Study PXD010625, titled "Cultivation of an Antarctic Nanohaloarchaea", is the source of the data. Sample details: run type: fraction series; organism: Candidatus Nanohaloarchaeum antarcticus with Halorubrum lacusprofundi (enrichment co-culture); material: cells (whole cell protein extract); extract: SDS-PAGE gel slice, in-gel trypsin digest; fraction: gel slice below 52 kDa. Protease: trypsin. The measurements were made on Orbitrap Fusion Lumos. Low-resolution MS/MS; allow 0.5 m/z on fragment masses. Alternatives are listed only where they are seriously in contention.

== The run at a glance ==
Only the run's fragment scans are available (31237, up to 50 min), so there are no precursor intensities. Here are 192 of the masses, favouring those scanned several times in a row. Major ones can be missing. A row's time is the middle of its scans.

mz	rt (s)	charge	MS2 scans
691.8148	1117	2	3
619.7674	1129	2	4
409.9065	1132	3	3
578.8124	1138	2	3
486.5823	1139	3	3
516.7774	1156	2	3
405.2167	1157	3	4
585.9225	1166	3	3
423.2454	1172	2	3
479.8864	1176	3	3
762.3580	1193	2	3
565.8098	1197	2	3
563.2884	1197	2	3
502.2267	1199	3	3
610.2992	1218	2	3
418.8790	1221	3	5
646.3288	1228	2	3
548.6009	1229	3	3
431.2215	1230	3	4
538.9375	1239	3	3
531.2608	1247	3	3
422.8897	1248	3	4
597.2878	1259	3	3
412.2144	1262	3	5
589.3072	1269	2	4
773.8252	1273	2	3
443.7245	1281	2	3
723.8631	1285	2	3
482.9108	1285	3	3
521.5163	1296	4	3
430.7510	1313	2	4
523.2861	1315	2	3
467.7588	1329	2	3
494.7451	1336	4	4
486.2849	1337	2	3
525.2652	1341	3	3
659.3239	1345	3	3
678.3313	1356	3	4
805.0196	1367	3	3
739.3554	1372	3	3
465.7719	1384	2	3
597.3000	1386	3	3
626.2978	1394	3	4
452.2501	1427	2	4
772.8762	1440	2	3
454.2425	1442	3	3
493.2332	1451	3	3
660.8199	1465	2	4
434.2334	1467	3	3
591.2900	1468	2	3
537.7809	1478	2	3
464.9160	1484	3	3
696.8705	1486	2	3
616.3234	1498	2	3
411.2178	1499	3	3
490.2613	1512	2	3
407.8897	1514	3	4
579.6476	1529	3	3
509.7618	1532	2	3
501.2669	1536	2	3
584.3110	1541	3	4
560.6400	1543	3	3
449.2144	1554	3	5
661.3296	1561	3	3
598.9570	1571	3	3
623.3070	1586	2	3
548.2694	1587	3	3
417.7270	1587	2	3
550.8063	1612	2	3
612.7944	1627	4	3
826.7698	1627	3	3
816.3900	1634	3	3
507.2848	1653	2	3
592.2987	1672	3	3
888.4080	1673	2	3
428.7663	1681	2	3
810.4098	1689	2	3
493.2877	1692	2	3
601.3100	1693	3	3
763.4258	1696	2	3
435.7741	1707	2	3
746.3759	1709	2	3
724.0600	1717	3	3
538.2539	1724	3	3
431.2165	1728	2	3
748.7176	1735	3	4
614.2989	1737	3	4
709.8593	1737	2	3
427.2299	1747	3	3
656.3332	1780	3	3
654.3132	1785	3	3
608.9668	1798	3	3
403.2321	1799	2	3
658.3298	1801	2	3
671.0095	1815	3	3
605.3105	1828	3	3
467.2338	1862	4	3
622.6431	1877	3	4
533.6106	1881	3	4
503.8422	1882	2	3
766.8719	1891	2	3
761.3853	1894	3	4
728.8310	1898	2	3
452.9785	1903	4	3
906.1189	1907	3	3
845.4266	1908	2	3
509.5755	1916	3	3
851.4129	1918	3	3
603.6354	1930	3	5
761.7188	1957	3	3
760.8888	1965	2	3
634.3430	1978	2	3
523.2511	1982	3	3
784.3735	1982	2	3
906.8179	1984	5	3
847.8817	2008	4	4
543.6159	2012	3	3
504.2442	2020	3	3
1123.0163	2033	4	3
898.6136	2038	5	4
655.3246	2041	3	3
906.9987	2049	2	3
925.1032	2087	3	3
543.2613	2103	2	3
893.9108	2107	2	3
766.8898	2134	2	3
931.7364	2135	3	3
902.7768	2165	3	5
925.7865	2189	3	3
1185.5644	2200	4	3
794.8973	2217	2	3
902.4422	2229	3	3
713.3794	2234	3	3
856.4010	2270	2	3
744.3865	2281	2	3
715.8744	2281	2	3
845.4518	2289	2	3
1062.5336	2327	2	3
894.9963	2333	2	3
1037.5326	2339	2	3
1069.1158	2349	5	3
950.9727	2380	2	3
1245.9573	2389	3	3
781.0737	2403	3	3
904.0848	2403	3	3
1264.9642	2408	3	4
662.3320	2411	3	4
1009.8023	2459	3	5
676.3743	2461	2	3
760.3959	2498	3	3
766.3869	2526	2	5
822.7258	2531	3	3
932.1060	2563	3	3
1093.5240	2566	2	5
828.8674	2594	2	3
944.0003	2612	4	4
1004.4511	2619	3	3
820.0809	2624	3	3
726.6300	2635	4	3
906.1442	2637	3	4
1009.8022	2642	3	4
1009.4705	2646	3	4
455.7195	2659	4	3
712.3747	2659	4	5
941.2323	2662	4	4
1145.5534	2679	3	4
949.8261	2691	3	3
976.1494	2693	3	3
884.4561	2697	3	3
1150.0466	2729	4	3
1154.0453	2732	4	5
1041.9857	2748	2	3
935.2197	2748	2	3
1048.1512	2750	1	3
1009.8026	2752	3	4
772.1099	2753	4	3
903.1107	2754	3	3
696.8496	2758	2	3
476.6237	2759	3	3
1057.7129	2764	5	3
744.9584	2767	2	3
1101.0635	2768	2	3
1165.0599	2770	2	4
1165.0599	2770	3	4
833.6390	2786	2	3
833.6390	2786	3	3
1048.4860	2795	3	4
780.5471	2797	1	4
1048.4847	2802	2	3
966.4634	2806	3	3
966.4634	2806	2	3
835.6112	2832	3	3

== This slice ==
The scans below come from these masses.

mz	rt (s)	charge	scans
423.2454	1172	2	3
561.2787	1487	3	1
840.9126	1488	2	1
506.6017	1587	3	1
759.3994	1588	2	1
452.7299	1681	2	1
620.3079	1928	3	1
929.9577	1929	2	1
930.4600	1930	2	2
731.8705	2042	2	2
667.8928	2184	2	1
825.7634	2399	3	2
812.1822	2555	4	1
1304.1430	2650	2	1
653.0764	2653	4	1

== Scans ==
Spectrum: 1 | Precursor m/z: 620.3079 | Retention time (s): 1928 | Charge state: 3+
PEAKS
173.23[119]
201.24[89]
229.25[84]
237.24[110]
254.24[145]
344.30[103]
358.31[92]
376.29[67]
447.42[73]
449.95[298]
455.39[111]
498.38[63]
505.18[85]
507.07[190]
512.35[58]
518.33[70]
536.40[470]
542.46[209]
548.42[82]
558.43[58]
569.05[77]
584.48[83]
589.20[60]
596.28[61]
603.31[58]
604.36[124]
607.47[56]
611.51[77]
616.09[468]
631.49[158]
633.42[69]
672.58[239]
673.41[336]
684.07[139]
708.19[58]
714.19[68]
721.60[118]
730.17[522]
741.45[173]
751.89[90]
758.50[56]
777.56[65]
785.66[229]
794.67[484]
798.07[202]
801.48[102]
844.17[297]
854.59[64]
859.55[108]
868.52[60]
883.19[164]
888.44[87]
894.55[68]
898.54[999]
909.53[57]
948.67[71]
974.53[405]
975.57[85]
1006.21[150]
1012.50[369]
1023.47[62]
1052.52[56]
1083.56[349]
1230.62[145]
Peptide call: ATVEDLFANPQHPYTR
Est. probability: 99%
Peak assignments: y7 (898.54) | y12++ (730.17) | y13++ (794.67) | y4 (536.40) | y10++ (616.09) | y8 (1012.50) | y9 (1083.56) | y5 (673.41) | y7++ (449.95) | y14++ (844.17) | y11++ (672.58) | y13-H2O++ (785.66) | y9++ (542.46) | y8++ (507.07) | y10 (1230.62) | b3-H2O (254.24) | b2 (173.23) | y6 (801.48) | b4++ (201.24) | b6-H2O (611.51) | y4-H2O (518.33) | y15++ (894.55) | b7-H2O (758.50)

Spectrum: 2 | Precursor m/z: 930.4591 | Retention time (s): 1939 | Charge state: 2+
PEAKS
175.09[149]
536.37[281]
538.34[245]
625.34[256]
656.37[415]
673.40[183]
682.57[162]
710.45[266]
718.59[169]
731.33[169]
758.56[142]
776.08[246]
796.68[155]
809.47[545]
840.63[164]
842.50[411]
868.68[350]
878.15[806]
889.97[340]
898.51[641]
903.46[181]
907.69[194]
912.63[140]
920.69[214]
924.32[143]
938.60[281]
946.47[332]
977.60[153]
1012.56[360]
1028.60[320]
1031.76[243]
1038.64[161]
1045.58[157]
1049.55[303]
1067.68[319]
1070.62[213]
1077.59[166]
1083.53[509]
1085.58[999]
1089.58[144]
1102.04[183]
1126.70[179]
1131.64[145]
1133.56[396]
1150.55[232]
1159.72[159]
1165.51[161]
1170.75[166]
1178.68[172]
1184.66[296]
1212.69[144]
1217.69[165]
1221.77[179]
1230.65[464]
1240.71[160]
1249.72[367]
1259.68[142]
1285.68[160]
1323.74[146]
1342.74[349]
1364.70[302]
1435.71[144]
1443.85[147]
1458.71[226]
Peptide call: ATVEDLFANPQHPYTR as its M+1 isotope
Est. probability: 95%
Peak assignments: y7 (898.51) | y9 (1083.53) | y10 (1230.65) | y5-NH3 (656.37) | y8 (1012.56) | y4 (536.37) | y12 (1458.71) | y5 (673.40) | y1 (175.09) | b12 (1323.74) | b7-H2O (758.56)

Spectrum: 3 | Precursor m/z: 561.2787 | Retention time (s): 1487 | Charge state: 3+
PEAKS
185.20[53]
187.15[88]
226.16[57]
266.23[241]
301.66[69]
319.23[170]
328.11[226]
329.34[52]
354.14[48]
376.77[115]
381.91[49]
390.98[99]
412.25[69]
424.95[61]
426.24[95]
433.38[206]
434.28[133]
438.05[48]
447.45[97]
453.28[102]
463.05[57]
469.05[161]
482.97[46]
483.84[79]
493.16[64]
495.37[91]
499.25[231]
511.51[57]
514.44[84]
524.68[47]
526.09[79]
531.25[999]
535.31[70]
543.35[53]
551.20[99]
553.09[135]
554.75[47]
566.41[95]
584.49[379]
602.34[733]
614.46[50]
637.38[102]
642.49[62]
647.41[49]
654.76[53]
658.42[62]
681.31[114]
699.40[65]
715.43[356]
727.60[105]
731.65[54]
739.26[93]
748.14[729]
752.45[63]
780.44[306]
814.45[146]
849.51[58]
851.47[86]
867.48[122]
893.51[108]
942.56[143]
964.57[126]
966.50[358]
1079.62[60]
Peptide call: ADPDDPKQVIAPDGSR as its M+1 isotope
Est. probability: 99%
Peak assignments: y5 (531.25) | y6 (602.34) | y14++ (748.14) | y11++ (584.49) | b9 (966.50) | y7 (715.43) | y5++ or b3-H2O (266.23) | y14+++ (499.25) | y3 (319.23) | y8 (814.45) | y9 (942.56) | b8 (867.48) | b2 (187.15) | b9++ (483.84) | y6++ (301.66) | y13++ (699.40) | b10 (1079.62) | b8-H2O (849.51)

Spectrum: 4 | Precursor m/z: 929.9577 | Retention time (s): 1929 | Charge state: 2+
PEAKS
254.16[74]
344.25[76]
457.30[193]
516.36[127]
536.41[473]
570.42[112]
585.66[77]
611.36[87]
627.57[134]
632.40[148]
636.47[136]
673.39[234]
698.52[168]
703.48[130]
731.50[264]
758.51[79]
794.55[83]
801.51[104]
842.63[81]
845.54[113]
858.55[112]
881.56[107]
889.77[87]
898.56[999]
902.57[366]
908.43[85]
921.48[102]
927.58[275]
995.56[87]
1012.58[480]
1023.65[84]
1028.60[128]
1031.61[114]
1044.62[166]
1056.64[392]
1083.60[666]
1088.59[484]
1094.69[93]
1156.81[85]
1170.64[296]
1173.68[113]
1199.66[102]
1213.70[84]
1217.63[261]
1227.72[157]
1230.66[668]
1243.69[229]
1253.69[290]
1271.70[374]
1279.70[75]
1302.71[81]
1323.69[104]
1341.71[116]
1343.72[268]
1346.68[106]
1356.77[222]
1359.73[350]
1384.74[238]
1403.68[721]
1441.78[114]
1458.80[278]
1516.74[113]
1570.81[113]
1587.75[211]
The same neutral mass as scan 1, at another charge and at about the same time. The peaks in common include scan 1's y4, y5, y6, y7, y8, y9, y10 and y13++.
Peptide call: ATVEDLFANPQHPYTR
Est. probability: 99%
Peak assignments: y7 (898.56) | b13-NH3 (1403.68) | y10 (1230.66) | y9 (1083.60) | y8 (1012.58) | y4 (536.41) | y12 (1458.80) | y11 (1343.72) | y5 (673.39) | y13 (1587.75) | b5 (516.36) | y12-NH3 (1441.78) | y13-NH3 (1570.81) | y7-NH3 (881.56) | y6 (801.51) | b12 (1323.69) | y8-NH3 (995.56) | b6-H2O (611.36) | y13++ (794.55) | b7-H2O (758.51) | b3-H2O (254.16)

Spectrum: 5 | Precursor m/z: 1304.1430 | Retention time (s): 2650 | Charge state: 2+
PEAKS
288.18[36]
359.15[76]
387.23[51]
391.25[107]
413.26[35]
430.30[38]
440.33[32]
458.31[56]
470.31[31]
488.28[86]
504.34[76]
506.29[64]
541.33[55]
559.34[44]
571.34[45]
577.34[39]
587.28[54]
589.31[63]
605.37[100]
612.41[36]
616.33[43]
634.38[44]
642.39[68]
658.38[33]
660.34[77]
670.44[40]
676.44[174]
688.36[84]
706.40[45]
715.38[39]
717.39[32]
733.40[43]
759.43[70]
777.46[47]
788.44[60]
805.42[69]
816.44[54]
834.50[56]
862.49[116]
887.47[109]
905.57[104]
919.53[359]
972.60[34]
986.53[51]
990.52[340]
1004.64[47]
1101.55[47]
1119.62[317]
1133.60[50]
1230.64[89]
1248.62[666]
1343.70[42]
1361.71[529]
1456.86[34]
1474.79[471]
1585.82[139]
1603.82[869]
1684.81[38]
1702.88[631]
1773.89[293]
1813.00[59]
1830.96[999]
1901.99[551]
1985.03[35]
Peptide call: VTADAFTAGAVELIEEAGGEATLSER
Est. probability: 98%
Peak assignments: y18 (1830.96) | y15 (1603.82) | y12 (1248.62) | y16 (1702.88) | y19 (1901.99) | y13 (1361.71) | y14 (1474.79) | y9 (919.53) | y10 (990.52) | y11 (1119.62) | y17 (1773.89) | y6 (676.44) | y15-H2O (1585.82) | y8 (862.49) | b10-H2O (887.47) | y3 (391.25) | b10 (905.57) | b6 or y5 (605.37) | y12-H2O (1230.64) | b7-H2O (688.36) | a4 (359.15) | y4 (504.34) | b8-H2O (759.43) | y7 (805.42) | y7-NH3 (788.44) | y18-H2O (1813.00) | b5 (458.31) | b9 (834.50) | b9-H2O (816.44) | b4 (387.23) | b11-H2O (986.53) | b12 (1133.60) | b8 (777.46) | y11-H2O (1101.55) | b11 (1004.64) | b7 (706.40) | y13-H2O (1343.70) | a6 (577.34) | y16-H2O (1684.81) | a5 (430.30) | y14-H2O (1456.86) | y10-H2O (972.60) | y6-H2O (658.38) | b5-H2O (440.33)

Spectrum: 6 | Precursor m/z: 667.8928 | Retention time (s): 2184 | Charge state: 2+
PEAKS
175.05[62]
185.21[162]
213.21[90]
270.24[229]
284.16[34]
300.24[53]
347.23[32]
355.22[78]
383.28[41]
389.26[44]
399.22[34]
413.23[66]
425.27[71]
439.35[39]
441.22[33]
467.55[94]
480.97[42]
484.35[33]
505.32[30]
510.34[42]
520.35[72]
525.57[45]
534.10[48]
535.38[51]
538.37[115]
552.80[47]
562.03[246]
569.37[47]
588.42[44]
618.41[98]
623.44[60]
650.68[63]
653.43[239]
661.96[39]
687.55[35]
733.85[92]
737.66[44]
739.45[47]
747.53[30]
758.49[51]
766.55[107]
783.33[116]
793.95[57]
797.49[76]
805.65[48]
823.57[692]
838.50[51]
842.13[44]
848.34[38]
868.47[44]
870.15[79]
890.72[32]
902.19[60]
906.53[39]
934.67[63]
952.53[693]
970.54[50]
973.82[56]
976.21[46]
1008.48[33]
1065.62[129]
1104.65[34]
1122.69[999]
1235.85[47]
Peptide call: VLGLEGIDILHR
Est. probability: 99%
Peak assignments: y10 (1122.69) | y8 (952.53) | y7 (823.57) | y10++ (562.03) | y5 (653.43) | b3 (270.24) | a2 (185.21) | y9 (1065.62) | y4 (538.37) | y6 (766.55) | y11++ (618.41) | b2 (213.21) | a4 (355.22) | b8 (797.49) | y4-H2O (520.35) | y3 (425.27) | y1 (175.05) | y11 (1235.85) | b6 (569.37) | b4 (383.28) | y10-H2O (1104.65) | a5 (484.35)

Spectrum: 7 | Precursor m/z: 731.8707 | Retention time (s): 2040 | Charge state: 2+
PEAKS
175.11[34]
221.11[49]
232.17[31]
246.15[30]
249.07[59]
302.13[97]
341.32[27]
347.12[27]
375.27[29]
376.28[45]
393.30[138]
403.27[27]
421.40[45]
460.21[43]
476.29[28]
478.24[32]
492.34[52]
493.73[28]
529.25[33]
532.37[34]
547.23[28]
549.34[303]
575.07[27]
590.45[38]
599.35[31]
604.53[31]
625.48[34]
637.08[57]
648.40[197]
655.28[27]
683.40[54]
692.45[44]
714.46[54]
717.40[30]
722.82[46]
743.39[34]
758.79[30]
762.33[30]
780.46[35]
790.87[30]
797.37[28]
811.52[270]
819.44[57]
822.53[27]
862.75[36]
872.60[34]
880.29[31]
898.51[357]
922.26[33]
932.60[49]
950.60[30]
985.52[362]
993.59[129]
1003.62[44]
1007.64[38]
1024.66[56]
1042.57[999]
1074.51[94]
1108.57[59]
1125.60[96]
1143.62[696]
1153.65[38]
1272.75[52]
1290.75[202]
Peptide call: ATFTGSSYVGVFAR
Est. probability: 99%
Peak assignments: y10 (1042.57) | y11 (1143.62) | y9 (985.52) | y8 (898.51) | y5 (549.34) | y7 (811.52) | y12 (1290.75) | y6 (648.40) | y3 (393.30) | b3-H2O (302.13) | y11-H2O (1125.60) | y4 (492.34) | y12-H2O (1272.75) | y3-NH3 (376.28) | b5-H2O (460.21) | y5-NH3 (532.37) | y1 (175.11) | b5 (478.24) | y2 (246.15) | y3-H2O (375.27) | b8-H2O (797.37) | b6-H2O (547.23) | b4-H2O (403.27)

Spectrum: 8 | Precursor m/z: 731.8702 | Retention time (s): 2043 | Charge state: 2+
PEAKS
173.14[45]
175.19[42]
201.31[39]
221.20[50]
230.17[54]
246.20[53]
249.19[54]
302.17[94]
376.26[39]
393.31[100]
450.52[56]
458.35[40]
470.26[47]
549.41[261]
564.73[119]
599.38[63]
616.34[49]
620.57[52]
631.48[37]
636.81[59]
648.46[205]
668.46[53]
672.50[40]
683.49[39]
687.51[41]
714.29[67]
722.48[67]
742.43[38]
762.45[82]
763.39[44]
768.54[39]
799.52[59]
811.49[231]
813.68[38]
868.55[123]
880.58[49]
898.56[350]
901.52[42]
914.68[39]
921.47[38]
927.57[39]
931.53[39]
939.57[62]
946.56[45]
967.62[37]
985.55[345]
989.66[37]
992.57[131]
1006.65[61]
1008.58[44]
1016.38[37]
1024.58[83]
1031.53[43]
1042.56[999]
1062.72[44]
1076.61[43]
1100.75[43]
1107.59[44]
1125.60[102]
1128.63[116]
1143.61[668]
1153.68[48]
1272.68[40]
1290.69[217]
The same precursor as scan 7 and at about the same time. Shared peaks include that scan's y5, y6, y7, y8, y9, y10, y11 and y12.
Peptide call: ATFTGSSYVGVFAR
Est. probability: 99%
Peak assignments: y10 (1042.56) | y11 (1143.61) | y8 (898.56) | y9 (985.55) | y5 (549.41) | y7 (811.49) | y12 (1290.69) | y6 (648.46) | y11-H2O (1125.60) | y3 (393.31) | b3-H2O (302.17) | y10-H2O (1024.58) | y2 (246.20) | y8-H2O (880.58) | b2 (173.14) | y1 (175.19) | y12-H2O (1272.68) | y3-NH3 (376.26) | y6-NH3 (631.48) | y9-H2O (967.62)

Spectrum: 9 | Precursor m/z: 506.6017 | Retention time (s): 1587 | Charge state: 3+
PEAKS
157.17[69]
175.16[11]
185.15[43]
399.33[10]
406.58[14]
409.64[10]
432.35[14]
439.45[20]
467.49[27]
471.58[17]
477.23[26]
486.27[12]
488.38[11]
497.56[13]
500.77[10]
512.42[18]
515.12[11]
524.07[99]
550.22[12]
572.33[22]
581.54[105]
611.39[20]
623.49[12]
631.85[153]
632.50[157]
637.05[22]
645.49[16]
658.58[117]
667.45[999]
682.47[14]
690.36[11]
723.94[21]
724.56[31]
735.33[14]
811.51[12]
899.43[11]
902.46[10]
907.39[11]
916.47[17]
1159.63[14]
Peptide call: ALATDISREESVAR
Est. probability: 99%
Peak assignments: y12++ (667.45) | y11++ (631.85) | y12-H2O++ (658.58) | y10++ (581.54) | y9++ (524.07) | b2 (185.15) | y8++ (467.49) | y10-H2O++ (572.33) | b12++ (637.05) | y13++ (723.94)

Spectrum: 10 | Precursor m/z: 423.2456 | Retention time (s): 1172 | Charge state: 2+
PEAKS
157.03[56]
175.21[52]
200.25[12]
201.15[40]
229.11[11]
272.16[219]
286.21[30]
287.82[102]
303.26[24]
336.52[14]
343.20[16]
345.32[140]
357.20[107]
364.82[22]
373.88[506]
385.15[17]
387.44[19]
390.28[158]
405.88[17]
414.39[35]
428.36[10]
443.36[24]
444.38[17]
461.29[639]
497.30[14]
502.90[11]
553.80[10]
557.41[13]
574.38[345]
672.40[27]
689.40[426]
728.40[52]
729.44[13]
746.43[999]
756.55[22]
Peptide call: VGDIASKR
Est. probability: 99%
Peak assignments: y7 (746.43) | y4 (461.29) | y7++ (373.88) | y6 (689.40) | y5 (574.38) | b3 (272.16) | y3 (390.28) | y6++ (345.32) | a4 (357.20) | y5++ (287.82) | y1 (175.21) | y7-H2O (728.40) | p-H2O++ (414.39) | y2-NH3 (286.21) | y6-NH3 (672.40) | y2 (303.26) | y4-H2O (443.36) | y7-H2O++ (364.82)

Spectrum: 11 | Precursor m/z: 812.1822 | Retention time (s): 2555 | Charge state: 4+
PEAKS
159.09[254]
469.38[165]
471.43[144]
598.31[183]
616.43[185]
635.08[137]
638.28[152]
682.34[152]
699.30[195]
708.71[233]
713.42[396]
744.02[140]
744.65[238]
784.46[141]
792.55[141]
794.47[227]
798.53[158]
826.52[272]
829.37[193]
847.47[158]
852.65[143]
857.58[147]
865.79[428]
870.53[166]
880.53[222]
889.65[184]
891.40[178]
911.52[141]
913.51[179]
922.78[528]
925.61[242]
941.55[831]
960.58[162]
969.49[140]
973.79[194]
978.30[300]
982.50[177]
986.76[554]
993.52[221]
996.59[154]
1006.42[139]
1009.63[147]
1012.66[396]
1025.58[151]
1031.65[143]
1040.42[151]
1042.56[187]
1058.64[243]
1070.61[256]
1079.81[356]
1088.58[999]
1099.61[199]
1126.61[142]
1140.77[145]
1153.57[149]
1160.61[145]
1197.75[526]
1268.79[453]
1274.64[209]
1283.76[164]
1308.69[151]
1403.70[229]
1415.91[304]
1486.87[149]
Peptide call: AGLKVEDIDFWELNEAFAGQSLPVLKDLK
Est. probability: 99%
Peak assignments: b10 (1088.58) | b9 (941.55) | y18++ (986.76) | y11 (1197.75) | y12 (1268.79) | y16++ (865.79) | y9 (1012.66) | b7 (713.42) | y19++ (1079.81) | y13 (1415.91) | b8 (826.52) | b10-H2O or y19-H2O++ (1070.61) | imm. W (159.09) | y8 (925.61) | y13++ (708.71) | b12 (1403.70) | b15++ (880.53) | b11 (1274.64) | y5 (616.43) | b6 (598.31) | b5 (469.38) | a8 (798.53) | y14 (1486.87) | y20++ (1153.57) | y10 (1140.77) | b9++ (471.43) | y14++ (744.02) | y12++ (635.08)

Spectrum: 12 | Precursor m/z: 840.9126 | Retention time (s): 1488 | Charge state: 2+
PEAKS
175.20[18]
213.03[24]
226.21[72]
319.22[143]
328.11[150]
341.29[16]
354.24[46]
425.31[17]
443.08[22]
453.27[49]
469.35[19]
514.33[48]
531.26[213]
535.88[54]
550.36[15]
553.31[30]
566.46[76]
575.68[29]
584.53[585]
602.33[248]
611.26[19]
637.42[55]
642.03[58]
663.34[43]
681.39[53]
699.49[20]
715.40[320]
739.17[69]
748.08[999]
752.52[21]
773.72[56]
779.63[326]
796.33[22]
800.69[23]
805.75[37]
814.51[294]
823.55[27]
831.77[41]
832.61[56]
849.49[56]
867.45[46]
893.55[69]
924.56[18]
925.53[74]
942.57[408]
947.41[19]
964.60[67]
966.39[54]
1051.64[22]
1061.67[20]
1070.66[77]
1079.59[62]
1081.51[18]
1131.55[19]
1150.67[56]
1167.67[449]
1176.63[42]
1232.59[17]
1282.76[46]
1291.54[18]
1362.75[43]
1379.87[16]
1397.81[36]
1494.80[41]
Peptide call: ADPDDPKQVIAPDGSR
Est. probability: 99%
Peak assignments: y14++ (748.08) | y11++ (584.53) | y11 (1167.67) | y9 (942.57) | y7 (715.40) | y8 (814.51) | y6 (602.33) | y5 (531.26) | y3 (319.22) | y10 (1070.66) | y9-NH3 (925.53) | b10 (1079.59) | y12++ (642.03) | b8-H2O (849.49) | y10++ (535.88) | b9 (966.39) | b8 (867.45) | y12 (1282.76) | b13 (1362.75) | y14 (1494.80) | y13 (1397.81) | a10 (1051.64) | b10-H2O (1061.67) | b6 (611.26) | y9-H2O (924.56) | y1 (175.20)

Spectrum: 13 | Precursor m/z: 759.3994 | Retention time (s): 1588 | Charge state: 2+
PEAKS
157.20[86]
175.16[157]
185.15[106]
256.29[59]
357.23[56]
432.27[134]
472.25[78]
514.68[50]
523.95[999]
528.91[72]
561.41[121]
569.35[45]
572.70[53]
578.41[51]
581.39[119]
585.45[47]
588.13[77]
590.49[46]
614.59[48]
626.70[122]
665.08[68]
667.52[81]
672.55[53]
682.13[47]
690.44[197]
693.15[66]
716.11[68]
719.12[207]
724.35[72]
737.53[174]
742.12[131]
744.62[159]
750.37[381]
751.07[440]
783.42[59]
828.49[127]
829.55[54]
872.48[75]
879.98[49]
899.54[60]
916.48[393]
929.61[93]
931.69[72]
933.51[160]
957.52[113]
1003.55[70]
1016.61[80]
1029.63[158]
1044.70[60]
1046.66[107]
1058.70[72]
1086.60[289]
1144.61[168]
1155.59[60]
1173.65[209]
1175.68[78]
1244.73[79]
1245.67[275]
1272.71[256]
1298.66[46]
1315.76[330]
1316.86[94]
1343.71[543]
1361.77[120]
Same neutral mass as scan 9, at another charge and at about the same time. Recurring here: scan 9's b2, y9++, y10++ and y12++.
Peptide call: ALATDISREESVAR
Est. probability: 99%
Peak assignments: y9++ (523.95) | b13 (1343.71) | y8-NH3 (916.48) | p-H2O++ (750.37) | a13 or y12-H2O (1315.76) | b10 (1086.60) | y11-NH3 (1245.67) | b12 (1272.71) | b11 (1173.65) | y6 (690.44) | y10-NH3 (1144.61) | y8 (933.51) | y9-NH3 (1029.63) | y1 (175.16) | y4 (432.27) | b8 (828.49) | y5 (561.41) | y10++ (581.39) | b9 (957.52) | y9 (1046.66) | b2 (185.15) | a2 or y1-H2O (157.20) | y12++ (667.52) | b5 (472.25) | b11-H2O (1155.59) | b3 (256.29) | b4 (357.23) | b6 (585.45)

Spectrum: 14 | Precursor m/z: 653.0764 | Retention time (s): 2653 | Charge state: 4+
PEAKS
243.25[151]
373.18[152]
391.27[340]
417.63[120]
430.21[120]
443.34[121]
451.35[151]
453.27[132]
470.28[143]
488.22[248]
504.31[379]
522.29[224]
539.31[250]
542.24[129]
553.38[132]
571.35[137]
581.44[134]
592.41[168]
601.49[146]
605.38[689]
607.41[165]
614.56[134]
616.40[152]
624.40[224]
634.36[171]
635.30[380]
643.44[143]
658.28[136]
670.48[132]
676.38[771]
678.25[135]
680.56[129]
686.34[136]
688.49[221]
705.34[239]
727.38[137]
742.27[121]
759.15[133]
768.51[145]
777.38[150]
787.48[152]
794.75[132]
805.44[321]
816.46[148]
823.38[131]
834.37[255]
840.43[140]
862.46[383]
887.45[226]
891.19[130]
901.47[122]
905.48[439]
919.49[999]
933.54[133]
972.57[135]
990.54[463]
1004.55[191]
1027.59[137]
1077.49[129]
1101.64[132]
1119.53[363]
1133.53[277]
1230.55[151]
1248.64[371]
Peptide call: VTADAFTAGAVELIEEAGGEATLSER as its M+2 isotope
Est. probability: 99%
Peak assignments: y9 (919.49) | y6 (676.38) | y5 (605.38) | y10 (990.54) | b10 (905.48) | y8 (862.46) | y4 (504.31) | y12 (1248.64) | y11 (1119.53) | y3 (391.27) | y7 (805.44) | b12 (1133.53) | b9 (834.37) | y17++ or b10-H2O (887.45) | b11 (1004.55) | y7-H2O (787.48) | y3-H2O (373.18) | y12-H2O (1230.55) | b8 (777.38) | b9-H2O (816.46) | b14++ (680.56) | y9-H2O (901.47)

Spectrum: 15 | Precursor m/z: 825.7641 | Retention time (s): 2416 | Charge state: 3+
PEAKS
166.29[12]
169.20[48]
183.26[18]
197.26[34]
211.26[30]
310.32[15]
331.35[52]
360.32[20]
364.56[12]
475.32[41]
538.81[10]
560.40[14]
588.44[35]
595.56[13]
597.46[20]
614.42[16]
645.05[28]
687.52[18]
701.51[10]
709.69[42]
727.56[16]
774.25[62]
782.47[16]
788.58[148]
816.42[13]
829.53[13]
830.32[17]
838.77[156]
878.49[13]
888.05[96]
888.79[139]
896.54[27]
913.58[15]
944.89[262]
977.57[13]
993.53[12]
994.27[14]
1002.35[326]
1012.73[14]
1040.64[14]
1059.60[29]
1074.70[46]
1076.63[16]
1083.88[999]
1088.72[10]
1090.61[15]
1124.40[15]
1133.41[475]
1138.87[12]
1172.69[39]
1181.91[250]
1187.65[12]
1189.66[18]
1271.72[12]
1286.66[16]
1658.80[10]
Peptide call: IPVYDLVEEEVLYGELPADRR
Est. probability: 99%
Peak assignments: y18++ (1083.88) | y19++ (1133.41) | y17++ (1002.35) | y16++ (944.89) | y20++ (1181.91) | y14++ (838.77) | y15++ (888.05) | y13++ (774.25) | y2 (331.35) | y18-H2O++ (1074.70) | b5 (588.44) | b2 (211.26) | y9-NH3 (1059.60) | y11++ (645.05) | y8-NH3 (896.54) | b10 (1187.65)

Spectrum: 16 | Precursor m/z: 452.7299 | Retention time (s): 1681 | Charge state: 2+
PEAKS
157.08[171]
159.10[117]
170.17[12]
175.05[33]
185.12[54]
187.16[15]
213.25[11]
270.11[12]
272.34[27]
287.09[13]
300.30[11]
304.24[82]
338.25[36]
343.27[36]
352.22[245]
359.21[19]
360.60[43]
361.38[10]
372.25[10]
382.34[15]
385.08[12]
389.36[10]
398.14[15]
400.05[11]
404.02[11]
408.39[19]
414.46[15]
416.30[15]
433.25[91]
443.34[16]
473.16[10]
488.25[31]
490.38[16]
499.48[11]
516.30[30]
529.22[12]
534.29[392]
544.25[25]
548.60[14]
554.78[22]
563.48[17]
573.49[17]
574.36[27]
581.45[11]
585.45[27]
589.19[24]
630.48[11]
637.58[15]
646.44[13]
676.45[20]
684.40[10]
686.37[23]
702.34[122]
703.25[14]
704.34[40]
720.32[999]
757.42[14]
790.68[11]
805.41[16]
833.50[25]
Peptide call: ALWTEER
Est. probability: 98%
Peak assignments: y5 (720.32) | y4 (534.29) | a2 or y1-H2O (157.08) | y5-H2O or a6 (702.34) | imm. W (159.10) | y3 (433.25) | y2 (304.24) | b2 (185.12) | y5++ (360.60) | a3 (343.27) | y1 (175.05) | y4-H2O (516.30) | y6 (833.50)

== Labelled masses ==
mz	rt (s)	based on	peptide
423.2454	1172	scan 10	VGDIASKR
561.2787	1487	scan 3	ADPDDPKQVIAPDGSR as its M+1 isotope
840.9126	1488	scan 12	ADPDDPKQVIAPDGSR
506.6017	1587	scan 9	ALATDISREESVAR
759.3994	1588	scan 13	ALATDISREESVAR
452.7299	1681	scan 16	ALWTEER
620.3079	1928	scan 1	ATVEDLFANPQHPYTR
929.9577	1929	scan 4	ATVEDLFANPQHPYTR
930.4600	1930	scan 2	ATVEDLFANPQHPYTR as its M+1 isotope
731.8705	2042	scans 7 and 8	ATFTGSSYVGVFAR
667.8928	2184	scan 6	VLGLEGIDILHR
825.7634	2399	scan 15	IPVYDLVEEEVLYGELPADRR
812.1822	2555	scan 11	AGLKVEDIDFWELNEAFAGQSLPVLKDLK
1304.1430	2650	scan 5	VTADAFTAGAVELIEEAGGEATLSER
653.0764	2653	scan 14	VTADAFTAGAVELIEEAGGEATLSER as its M+2 isotope